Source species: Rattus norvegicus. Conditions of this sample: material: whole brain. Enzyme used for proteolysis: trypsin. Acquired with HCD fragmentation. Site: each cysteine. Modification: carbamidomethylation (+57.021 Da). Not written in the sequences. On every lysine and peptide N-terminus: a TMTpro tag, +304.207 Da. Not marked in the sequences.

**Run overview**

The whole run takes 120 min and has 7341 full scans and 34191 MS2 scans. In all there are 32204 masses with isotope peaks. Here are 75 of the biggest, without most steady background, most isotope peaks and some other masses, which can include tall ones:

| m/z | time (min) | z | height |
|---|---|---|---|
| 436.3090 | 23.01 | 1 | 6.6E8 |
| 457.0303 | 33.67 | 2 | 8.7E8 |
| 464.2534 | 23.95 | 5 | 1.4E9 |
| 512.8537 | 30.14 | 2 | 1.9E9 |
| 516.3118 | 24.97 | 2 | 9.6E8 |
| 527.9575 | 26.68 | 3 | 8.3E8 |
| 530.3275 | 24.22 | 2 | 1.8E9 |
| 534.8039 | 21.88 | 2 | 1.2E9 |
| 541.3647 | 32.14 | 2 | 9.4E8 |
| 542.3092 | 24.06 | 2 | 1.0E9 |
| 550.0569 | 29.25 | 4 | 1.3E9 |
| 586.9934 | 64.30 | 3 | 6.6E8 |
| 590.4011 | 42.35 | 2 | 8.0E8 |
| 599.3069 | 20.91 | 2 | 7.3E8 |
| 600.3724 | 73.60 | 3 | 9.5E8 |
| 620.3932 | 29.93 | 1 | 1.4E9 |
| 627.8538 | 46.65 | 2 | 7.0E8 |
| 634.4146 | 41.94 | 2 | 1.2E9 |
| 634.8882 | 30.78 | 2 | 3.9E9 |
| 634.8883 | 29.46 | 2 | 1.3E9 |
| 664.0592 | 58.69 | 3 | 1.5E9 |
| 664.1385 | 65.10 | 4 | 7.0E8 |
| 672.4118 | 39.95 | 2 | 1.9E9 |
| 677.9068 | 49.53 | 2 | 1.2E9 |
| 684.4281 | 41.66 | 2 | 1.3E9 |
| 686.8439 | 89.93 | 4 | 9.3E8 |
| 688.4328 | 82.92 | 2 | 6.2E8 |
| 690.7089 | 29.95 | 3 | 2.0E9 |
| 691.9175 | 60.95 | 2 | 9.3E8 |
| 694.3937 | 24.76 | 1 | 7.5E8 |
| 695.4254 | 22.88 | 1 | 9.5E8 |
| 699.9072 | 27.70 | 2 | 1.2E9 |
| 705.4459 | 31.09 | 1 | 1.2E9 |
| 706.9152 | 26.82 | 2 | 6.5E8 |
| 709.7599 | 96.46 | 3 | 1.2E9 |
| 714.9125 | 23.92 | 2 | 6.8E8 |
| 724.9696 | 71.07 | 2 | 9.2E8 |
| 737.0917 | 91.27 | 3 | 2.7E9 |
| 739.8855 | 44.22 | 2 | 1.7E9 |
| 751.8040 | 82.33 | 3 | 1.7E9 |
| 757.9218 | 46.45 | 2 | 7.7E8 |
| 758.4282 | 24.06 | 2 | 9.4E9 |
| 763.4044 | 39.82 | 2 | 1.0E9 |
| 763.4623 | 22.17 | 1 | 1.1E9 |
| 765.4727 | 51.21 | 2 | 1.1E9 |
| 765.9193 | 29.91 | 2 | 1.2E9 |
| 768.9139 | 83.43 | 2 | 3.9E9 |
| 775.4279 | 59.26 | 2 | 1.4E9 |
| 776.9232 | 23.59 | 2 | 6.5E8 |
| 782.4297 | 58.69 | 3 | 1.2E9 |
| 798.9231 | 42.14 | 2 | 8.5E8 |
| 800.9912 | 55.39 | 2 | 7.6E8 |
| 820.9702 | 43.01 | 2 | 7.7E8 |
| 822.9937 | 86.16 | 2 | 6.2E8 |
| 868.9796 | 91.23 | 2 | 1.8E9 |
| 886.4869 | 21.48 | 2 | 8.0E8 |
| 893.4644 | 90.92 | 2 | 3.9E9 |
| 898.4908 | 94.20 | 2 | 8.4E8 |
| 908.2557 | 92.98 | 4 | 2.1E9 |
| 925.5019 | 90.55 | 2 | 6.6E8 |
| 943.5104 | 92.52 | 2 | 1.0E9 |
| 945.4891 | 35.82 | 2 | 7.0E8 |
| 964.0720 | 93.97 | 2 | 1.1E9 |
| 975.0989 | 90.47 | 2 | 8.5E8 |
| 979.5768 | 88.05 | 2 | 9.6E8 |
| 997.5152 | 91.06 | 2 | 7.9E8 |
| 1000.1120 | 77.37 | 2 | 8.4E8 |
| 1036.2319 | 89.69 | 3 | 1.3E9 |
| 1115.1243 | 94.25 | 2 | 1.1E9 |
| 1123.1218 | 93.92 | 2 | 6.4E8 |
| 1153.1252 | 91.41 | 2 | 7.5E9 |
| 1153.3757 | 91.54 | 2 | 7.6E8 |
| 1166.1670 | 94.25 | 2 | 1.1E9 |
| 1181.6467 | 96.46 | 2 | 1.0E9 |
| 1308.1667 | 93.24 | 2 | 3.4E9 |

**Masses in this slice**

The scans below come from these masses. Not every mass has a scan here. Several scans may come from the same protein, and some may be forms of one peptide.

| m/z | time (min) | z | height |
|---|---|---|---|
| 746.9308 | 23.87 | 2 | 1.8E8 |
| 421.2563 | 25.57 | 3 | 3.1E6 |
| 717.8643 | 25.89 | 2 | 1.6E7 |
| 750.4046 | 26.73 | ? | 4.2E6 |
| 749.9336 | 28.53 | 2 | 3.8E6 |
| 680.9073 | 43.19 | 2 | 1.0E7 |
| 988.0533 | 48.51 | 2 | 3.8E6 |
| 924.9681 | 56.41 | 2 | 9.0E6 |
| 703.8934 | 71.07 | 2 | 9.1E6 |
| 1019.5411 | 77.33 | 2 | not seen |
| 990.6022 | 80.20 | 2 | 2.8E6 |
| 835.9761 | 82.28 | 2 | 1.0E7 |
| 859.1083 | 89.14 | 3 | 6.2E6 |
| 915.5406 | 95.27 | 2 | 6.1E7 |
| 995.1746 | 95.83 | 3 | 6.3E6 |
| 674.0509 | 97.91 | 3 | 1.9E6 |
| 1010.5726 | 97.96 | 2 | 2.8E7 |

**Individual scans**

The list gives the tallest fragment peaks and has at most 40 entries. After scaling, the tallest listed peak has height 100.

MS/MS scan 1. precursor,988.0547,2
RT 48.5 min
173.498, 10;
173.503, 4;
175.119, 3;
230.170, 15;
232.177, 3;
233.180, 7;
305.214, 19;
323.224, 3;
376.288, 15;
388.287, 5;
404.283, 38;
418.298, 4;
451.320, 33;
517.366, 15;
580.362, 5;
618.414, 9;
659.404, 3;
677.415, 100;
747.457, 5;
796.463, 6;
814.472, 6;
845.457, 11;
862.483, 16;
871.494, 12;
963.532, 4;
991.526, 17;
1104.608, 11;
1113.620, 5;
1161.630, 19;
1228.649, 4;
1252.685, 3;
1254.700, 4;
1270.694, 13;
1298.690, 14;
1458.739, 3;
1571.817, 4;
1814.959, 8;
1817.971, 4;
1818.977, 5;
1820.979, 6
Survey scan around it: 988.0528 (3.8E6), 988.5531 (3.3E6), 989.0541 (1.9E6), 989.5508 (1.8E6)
Interpreted peaks:
mz,ion
451.32,y1
580.36,y2
677.42,y3
814.47,y4
871.49,y5
1113.62,y7
1228.65,y8
1458.74,y10
1571.82,y11
404.28,b1
517.37,b2
618.41,b3
747.46,b4
862.48,b5
991.53,b6
1104.61,b7
1161.63,b8
1298.69,b9
659.40,y3-H2O
796.46,y4-H2O
376.29,a1
963.53,a6
1270.69,a9
305.21,cleaved tag
Call: VLTEDELGHPEK
Estimated probability: 99%
Protein: Farnesyl pyrophosphate synthase (Fdps, P05369)

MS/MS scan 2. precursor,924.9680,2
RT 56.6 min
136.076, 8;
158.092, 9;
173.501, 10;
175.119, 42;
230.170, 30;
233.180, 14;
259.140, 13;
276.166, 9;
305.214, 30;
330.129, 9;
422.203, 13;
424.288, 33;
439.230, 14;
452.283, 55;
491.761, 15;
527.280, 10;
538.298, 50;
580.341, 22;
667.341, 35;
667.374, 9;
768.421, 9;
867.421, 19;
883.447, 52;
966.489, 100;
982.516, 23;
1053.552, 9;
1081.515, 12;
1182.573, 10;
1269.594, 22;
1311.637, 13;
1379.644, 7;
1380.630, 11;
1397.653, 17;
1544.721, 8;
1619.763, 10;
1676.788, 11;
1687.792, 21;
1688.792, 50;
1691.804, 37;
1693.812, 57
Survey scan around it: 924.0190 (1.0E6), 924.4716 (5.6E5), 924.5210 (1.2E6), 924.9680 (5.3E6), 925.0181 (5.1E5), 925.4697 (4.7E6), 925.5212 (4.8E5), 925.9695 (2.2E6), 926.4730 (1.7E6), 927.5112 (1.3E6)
Interpreted peaks:
mz,ion
175.12,y1
276.17,y2
439.23,y3
538.30,y4
667.34,y5
867.42,y7
966.49,y8
1081.52,y9
1269.59,y11
1397.65,y12
452.28,b1
580.34,b2
667.37,b3
768.42,b4
883.45,b5
982.52,b6
1053.55,b7
1311.64,b9
158.09,y1-NH3
259.14,y2-NH3
422.20,y3-NH3
1379.64,y12-H2O
1380.63,y12-NH3
424.29,a1
330.13,internal AEE
136.08,immonium Y
305.21,cleaved tag
Call: FQSTDVAEEVYTR
Estimated probability: 99%
Protein: Guanine deaminase (Gda, Q9WTT6)

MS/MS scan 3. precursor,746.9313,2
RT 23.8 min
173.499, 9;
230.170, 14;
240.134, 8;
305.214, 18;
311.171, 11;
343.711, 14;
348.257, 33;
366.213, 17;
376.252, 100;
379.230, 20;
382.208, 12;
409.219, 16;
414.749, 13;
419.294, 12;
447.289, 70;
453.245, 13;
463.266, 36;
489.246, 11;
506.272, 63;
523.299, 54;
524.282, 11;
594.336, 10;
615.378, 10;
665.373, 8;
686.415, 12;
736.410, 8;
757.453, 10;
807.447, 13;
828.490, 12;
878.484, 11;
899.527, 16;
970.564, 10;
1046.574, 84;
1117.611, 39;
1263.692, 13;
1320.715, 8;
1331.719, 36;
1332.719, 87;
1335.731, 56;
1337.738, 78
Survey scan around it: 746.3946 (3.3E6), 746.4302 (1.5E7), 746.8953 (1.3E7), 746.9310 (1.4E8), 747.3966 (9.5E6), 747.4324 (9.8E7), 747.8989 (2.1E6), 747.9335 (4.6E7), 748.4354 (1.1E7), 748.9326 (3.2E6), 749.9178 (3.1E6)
Interpreted peaks:
mz,ion
523.30,y5
594.34,y6
665.37,y7
736.41,y8
807.45,y9
878.48,y10
1046.57,y12
1117.61,y13
376.25,b1
447.29,b2
615.38,b4
686.42,b5
757.45,b6
828.49,b7
899.53,b8
970.56,b9
409.22,y4-NH3
506.27,y5-NH3
348.26,a1
419.29,a2
240.13,internal APA
311.17,internal APAA
382.21,internal PAAAA
453.25,internal PAAAAA
305.21,cleaved tag
Call: AAPAAAAAAPPGPR
Estimated probability: 99%
Protein: Dihydrolipoyllysine-residue acetyltransferase component of pyruvate dehydrogenase complex, mitochondrial (Dlat, P08461)

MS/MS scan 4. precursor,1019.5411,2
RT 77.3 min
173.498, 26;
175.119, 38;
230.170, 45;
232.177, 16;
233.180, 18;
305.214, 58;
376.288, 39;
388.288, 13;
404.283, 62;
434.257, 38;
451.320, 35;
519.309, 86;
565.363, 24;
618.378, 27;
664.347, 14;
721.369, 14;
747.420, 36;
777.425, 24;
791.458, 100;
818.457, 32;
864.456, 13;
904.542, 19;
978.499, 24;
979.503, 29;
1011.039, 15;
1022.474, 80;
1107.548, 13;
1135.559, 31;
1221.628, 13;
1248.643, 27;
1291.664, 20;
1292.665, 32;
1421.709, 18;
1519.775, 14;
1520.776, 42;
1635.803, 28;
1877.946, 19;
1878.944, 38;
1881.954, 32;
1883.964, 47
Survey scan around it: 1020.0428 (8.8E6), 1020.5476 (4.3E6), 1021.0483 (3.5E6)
Interpreted peaks:
mz,ion
175.12,y1
777.43,y7
864.46,y8
978.50,y9
1107.55,y10
1291.66,y12
1519.78,y14
404.28,b1
519.31,b2
618.38,b3
747.42,b4
818.46,b5
376.29,a1
305.21,cleaved tag
979.50,y9 isotope
Call: VDVEALENSPGATYIR
Estimated probability: 99%
Protein: Signal recognition particle subunit SRP72 (Srp72, A0A8I5ZUX3)
Likely co-fragmented peptide: ETEGWDILPENK/2 at m/z 1020.05, with y1 451.32, y2 565.36, b3 664.35, b4 721.37, y4 791.46, y5 904.54, b6 1022.47, b7 1135.56, b8 1248.64

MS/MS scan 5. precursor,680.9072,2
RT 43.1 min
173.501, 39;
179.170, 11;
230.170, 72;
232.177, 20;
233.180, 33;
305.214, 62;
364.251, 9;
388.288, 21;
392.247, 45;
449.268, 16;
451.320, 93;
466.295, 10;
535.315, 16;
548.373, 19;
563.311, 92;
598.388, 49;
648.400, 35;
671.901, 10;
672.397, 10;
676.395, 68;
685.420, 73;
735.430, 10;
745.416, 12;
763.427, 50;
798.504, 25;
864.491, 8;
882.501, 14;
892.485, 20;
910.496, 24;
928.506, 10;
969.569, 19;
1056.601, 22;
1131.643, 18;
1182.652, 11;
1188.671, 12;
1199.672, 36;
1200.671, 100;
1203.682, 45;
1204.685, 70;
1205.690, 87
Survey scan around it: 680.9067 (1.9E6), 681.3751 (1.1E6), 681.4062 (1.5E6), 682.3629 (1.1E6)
Interpreted peaks:
mz,ion
451.32,y1
598.39,y2
685.42,y3
798.50,y4
969.57,y6
392.25,b1
449.27,b2
563.31,b3
676.40,b4
763.43,b5
910.50,b6
745.42,b5-H2O
892.49,b6-H2O
364.25,a1
535.32,a3
648.40,a4
735.43,a5
882.50,a6
671.90,prec-H2O++
672.40,prec-NH3++
305.21,cleaved tag
Call: SGNLSFK
Estimated probability: 99%
Protein: Glucosamine-6-phosphate isomerase (Gnpda2, F7FL82)

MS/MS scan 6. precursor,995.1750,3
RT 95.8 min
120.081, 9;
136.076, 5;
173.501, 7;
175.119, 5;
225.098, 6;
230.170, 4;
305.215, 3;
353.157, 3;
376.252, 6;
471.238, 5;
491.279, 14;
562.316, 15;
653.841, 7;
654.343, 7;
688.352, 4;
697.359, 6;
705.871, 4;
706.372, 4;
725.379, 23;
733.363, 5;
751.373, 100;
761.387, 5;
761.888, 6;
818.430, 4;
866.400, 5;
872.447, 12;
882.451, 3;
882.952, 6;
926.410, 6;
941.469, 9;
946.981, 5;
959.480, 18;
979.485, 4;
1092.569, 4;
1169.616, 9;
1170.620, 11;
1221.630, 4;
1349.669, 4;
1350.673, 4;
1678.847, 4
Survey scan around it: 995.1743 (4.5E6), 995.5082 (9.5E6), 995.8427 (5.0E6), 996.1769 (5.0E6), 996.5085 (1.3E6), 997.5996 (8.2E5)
Interpreted peaks:
mz,ion
175.12,y1
751.37,y7
866.40,y8
979.49,y9
1092.57,y10
1349.67,y12
376.25,b1
491.28,b2
562.32,b3
725.38,b4
872.45,b5
959.48,b6
1169.62,b8
653.84,b9++
697.36,b10++
761.39,b11++
882.45,b13++
733.36,y7-H2O
941.47,b6-H2O
688.35,b10-H2O++
225.10,internal HS
353.16,internal HSQ
120.08,immonium F
136.08,immonium Y
305.22,cleaved tag
654.34,b9++ isotope
761.89,b11++ isotope
1170.62,b8 isotope
1350.67,y12 isotope
Call: ADAYFSPIHSQLEQLLDPSSFTGR
Estimated probability: 99%
Protein: Adenylosuccinate lyase (Adsl, A6HSY1)

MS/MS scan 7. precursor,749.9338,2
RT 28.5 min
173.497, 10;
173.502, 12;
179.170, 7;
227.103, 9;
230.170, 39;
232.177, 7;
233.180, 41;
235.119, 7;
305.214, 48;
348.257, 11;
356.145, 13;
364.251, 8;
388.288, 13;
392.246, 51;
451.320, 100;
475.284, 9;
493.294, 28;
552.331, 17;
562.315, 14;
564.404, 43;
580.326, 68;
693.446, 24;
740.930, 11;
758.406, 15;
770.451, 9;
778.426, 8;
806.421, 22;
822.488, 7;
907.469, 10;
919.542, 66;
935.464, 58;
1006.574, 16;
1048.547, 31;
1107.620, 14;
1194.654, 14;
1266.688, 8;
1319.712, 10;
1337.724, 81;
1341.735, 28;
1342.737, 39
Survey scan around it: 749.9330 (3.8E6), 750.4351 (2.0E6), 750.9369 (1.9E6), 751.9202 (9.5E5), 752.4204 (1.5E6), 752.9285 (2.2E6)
Interpreted peaks:
mz,ion
451.32,y1
564.40,y2
693.45,y3
822.49,y4
919.54,y5
1006.57,y6
1107.62,y7
392.25,b1
493.29,b2
580.33,b3
806.42,b5
935.46,b6
1048.55,b7
475.28,b2-H2O
562.32,b3-H2O
364.25,a1
552.33,a3
778.43,a5
907.47,a6
740.93,prec-H2O++
227.10,internal PE
356.15,internal PEE
305.21,cleaved tag
Call: STSPEEIK
Estimated probability: 99%
Protein: Collagen alpha-1(XIV) chain (Col14a1, A6HRH1)

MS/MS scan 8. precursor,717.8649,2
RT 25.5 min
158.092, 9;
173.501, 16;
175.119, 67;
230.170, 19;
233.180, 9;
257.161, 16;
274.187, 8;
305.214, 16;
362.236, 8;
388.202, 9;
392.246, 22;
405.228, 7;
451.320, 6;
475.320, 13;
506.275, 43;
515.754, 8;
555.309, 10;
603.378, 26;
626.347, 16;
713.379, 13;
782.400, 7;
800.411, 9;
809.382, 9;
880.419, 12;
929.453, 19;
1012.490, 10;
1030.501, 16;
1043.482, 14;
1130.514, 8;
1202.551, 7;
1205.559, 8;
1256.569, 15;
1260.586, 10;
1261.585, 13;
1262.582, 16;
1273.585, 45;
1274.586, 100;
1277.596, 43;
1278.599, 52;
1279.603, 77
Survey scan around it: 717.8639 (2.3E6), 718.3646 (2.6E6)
Interpreted peaks:
mz,ion
175.12,y1
274.19,y2
405.23,y3
506.28,y4
809.38,y7
880.42,y8
1043.48,y9
392.25,b1
555.31,b2
626.35,b3
713.38,b4
800.41,b5
929.45,b6
1030.50,b7
158.09,y1-NH3
257.16,y2-NH3
388.20,y3-NH3
782.40,b5-H2O
1012.49,b7-H2O
305.21,cleaved tag
Call: SYASSETMVR
Estimated probability: 99%
Protein: Glial fibrillary acidic protein (Gfap, P47819)

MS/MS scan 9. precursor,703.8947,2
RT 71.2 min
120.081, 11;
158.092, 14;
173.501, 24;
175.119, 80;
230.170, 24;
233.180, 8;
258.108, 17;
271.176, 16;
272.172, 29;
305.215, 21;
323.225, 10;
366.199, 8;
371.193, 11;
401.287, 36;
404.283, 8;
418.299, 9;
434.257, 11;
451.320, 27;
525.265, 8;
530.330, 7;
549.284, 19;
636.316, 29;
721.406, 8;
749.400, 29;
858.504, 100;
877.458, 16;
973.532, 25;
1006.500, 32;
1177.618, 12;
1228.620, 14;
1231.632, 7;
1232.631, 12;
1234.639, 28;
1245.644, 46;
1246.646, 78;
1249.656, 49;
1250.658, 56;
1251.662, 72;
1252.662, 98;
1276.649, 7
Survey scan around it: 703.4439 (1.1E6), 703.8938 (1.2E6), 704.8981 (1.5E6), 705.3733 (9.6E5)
Interpreted peaks:
mz,ion
175.12,y1
401.29,y3
530.33,y4
858.50,y7
973.53,y8
434.26,b1
549.28,b2
636.32,b3
749.40,b4
877.46,b5
1006.50,b6
158.09,y1-NH3
271.18,y2-NH3
721.41,a4
371.19,internal IQE
305.22,cleaved tag
Call: EDSIQELLR
Estimated probability: 99%
Protein: Inhibitor of carbonic anhydrase (Inhca, A0ABK0LXQ3)

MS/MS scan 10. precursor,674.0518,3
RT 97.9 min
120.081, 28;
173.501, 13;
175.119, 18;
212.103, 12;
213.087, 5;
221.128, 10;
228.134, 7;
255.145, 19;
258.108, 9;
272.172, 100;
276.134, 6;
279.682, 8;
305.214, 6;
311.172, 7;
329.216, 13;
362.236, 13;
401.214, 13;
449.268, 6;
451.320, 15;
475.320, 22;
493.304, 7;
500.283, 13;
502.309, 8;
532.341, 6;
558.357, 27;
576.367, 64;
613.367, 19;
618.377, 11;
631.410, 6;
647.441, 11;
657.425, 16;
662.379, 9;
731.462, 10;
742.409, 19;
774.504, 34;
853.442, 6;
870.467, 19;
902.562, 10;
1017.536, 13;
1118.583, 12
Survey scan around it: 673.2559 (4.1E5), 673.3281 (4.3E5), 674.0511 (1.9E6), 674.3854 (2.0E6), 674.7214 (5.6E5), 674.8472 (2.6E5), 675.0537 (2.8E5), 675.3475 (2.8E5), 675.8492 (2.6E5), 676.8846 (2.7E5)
Interpreted peaks:
mz,ion
175.12,y1
272.17,y2
401.21,y3
500.28,y4
613.37,y5
742.41,y6
870.47,y7
1017.54,y8
1118.58,y9
362.24,b1
475.32,b2
576.37,b3
774.50,b5
902.56,b6
255.15,y2-NH3
853.44,y7-NH3
558.36,b3-H2O
657.43,b4-H2O
228.13,internal VQ
258.11,internal QE
276.13,internal FQ
120.08,immonium F
305.21,cleaved tag
Call: GLTVVQTFQELVEPR
Estimated probability: 99%
Protein: Farnesyl pyrophosphate synthase (Fdps, P05369)

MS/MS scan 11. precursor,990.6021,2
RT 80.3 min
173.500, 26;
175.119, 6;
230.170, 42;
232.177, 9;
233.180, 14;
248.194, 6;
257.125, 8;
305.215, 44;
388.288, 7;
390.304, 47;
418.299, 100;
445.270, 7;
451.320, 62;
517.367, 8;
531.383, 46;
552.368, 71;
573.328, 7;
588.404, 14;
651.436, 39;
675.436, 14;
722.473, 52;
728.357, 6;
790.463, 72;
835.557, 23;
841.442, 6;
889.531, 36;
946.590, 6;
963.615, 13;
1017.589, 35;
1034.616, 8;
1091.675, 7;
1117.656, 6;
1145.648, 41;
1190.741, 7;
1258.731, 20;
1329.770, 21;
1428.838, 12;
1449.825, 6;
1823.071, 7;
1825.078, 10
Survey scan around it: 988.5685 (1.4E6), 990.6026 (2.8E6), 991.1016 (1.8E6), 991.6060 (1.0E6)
Interpreted peaks:
mz,ion
451.32,y1
552.37,y2
651.44,y3
722.47,y4
835.56,y5
963.62,y6
1091.68,y7
1190.74,y8
1449.83,y11
418.30,b1
531.38,b2
588.40,b3
675.44,b4
790.46,b5
889.53,b6
1017.59,b7
1145.65,b8
1258.73,b9
1329.77,b10
1428.84,b11
946.59,y6-NH3
390.30,a1
1117.66,a8
257.13,internal QQ
305.22,cleaved tag
Call: ILGSDVQQIAVTK
Estimated probability: 99%
Protein: Plasminogen (Plg, Q01177)

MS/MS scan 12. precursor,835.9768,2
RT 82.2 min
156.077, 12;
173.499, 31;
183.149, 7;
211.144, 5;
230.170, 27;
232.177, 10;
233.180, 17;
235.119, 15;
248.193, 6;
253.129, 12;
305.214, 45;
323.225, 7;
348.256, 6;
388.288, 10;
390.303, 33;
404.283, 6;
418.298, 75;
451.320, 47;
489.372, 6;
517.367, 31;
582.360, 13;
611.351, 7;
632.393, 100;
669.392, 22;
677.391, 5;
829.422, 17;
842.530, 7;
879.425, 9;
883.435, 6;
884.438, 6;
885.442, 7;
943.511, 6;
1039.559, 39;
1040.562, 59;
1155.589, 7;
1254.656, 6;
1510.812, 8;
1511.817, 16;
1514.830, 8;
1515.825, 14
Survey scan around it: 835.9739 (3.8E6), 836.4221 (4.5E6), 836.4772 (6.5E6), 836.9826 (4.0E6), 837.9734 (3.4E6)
Interpreted peaks:
mz,ion
451.32,y1
582.36,y2
669.39,y3
829.42,y4
1039.56,y6
418.30,b1
517.37,b2
632.39,b3
842.53,b5
390.30,a1
489.37,a2
183.15,internal PL-CO
211.14,internal PL
305.21,cleaved tag
Call: LVDPLCSMK
Estimated probability: 99%
Protein: Glucosamine-6-phosphate isomerase (Gnpda2, F7FL82)

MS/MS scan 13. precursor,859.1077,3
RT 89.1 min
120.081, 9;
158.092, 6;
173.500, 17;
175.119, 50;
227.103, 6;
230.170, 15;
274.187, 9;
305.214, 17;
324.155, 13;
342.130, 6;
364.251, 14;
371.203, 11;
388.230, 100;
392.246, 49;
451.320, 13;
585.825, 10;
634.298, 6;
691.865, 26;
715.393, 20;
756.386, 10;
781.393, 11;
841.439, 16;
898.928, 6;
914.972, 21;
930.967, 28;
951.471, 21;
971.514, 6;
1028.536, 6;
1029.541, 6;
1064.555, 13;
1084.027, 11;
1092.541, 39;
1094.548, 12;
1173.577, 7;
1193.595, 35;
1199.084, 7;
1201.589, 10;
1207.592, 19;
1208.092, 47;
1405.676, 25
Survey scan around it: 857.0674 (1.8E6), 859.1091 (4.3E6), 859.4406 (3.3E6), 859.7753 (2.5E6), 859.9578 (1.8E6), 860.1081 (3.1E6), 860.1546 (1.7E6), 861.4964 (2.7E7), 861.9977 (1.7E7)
Interpreted peaks:
mz,ion
175.12,y1
274.19,y2
388.23,y3
634.30,y5
951.47,y8
1064.56,y9
1193.60,y10
1405.68,y12
781.39,y13++
930.97,y16++
1092.54,y19++
392.25,b1
715.39,b4
585.83,b8++
691.87,b10++
756.39,b11++
841.44,b13++
914.97,b14++
971.51,b15++
1094.55,b17++
158.09,y1-NH3
371.20,y3-NH3
1084.03,y19-NH3++
364.25,a1
227.10,internal PE
324.16,internal PPE
342.13,internal PDE
120.08,immonium F
305.21,cleaved tag
Call: SPPELGERPDEIGFIMDNVR
Estimated probability: 99%
Protein: Plexin-A1 (Plxna1, A0A8I6AGW9)

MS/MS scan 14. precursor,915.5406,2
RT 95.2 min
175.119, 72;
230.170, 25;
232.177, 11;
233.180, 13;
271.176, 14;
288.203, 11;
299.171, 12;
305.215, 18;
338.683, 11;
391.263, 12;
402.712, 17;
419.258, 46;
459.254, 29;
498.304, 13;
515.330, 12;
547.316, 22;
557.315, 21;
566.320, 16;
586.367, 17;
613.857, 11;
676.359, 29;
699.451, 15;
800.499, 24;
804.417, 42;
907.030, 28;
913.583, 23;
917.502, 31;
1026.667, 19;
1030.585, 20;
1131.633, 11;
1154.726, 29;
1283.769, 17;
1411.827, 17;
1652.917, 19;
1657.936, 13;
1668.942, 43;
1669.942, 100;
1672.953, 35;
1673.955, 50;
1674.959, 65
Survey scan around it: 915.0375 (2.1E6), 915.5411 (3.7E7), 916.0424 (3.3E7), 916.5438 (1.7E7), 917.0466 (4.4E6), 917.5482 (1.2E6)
Interpreted peaks:
mz,ion
175.12,y1
288.20,y2
515.33,y4
586.37,y5
699.45,y6
800.50,y7
913.58,y8
1026.67,y9
1154.73,y10
1283.77,y11
1411.83,y12
419.26,b1
547.32,b2
676.36,b3
804.42,b4
917.50,b5
1030.59,b6
1131.63,b7
271.18,y2-NH3
498.30,y4-NH3
391.26,a1
907.03,prec-NH3++
299.17,internal LAN
305.22,cleaved tag
Call: NQEQLLTLANILR
Estimated probability: 99%
Protein: Heme-binding protein 2 (Hebp2, A6JPA3)

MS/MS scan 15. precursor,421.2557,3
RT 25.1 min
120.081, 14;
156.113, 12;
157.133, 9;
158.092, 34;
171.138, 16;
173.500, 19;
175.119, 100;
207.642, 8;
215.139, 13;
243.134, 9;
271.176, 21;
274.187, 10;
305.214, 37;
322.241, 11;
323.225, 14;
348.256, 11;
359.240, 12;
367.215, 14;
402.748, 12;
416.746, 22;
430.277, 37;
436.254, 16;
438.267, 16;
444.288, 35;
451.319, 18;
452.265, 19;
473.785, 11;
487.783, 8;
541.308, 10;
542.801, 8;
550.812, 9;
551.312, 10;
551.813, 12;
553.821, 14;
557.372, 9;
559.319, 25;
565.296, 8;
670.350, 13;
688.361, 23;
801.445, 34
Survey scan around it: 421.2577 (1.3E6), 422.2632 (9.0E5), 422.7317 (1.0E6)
Interpreted peaks:
mz,ion
175.12,y1
359.24,y3
430.28,y4
559.32,y5
688.36,y6
801.45,y7
416.75,b4++
452.27,b5++
487.78,b6++
158.09,y1-NH3
271.18,y2-NH3
541.31,y5-H2O
670.35,y6-H2O
557.37,b2-NH3
215.14,internal LE-CO
243.13,internal LE
305.21,cleaved tag
Call: RLEEAALR
Estimated probability: 99%
Protein: PAT complex subunit CCDC47 (Ccdc47, Q5U2X6)

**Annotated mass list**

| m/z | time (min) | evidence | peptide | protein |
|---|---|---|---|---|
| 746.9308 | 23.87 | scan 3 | AAPAAAAAAPPGPR | Dlat |
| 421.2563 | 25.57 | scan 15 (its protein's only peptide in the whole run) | RLEEAALR | Ccdc47 (rests on one peptide) |
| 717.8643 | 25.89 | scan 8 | SYASSETMVR | Gfap |
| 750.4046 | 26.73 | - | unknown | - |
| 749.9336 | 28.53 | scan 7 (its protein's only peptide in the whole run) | STSPEEIK | Col14a1 (rests on one peptide) |
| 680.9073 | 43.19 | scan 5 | SGNLSFK | Gnpda2 |
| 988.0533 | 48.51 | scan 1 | VLTEDELGHPEK | Fdps |
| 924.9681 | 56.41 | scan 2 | FQSTDVAEEVYTR | Gda |
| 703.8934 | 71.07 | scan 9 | EDSIQELLR | Inhca |
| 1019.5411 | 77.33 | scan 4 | VDVEALENSPGATYIR | Srp72 |
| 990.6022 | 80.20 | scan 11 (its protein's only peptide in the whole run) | ILGSDVQQIAVTK | Plg (rests on one peptide) |
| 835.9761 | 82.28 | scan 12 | LVDPLCSMK | Gnpda2 |
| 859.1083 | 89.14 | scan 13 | SPPELGERPDEIGFIMDNVR | Plxna1 |
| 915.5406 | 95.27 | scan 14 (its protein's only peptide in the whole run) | NQEQLLTLANILR | Hebp2 (rests on one peptide) |
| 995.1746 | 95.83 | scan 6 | ADAYFSPIHSQLEQLLDPSSFTGR | Adsl |
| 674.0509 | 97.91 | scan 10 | GLTVVQTFQELVEPR | Fdps |
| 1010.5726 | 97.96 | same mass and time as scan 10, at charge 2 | GLTVVQTFQELVEPR | Fdps |

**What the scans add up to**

- Scans 1 and 10: 2 peptides of Farnesyl pyrophosphate synthase (Fdps, P05369). These scans cover residues 27-38 and 61-75 of its 353 residues.
- Scans 5 and 12: 2 peptides of Glucosamine-6-phosphate isomerase (Gnpda2, F7FL82). These scans cover residues 58-64 and 265-273 of its 276 residues.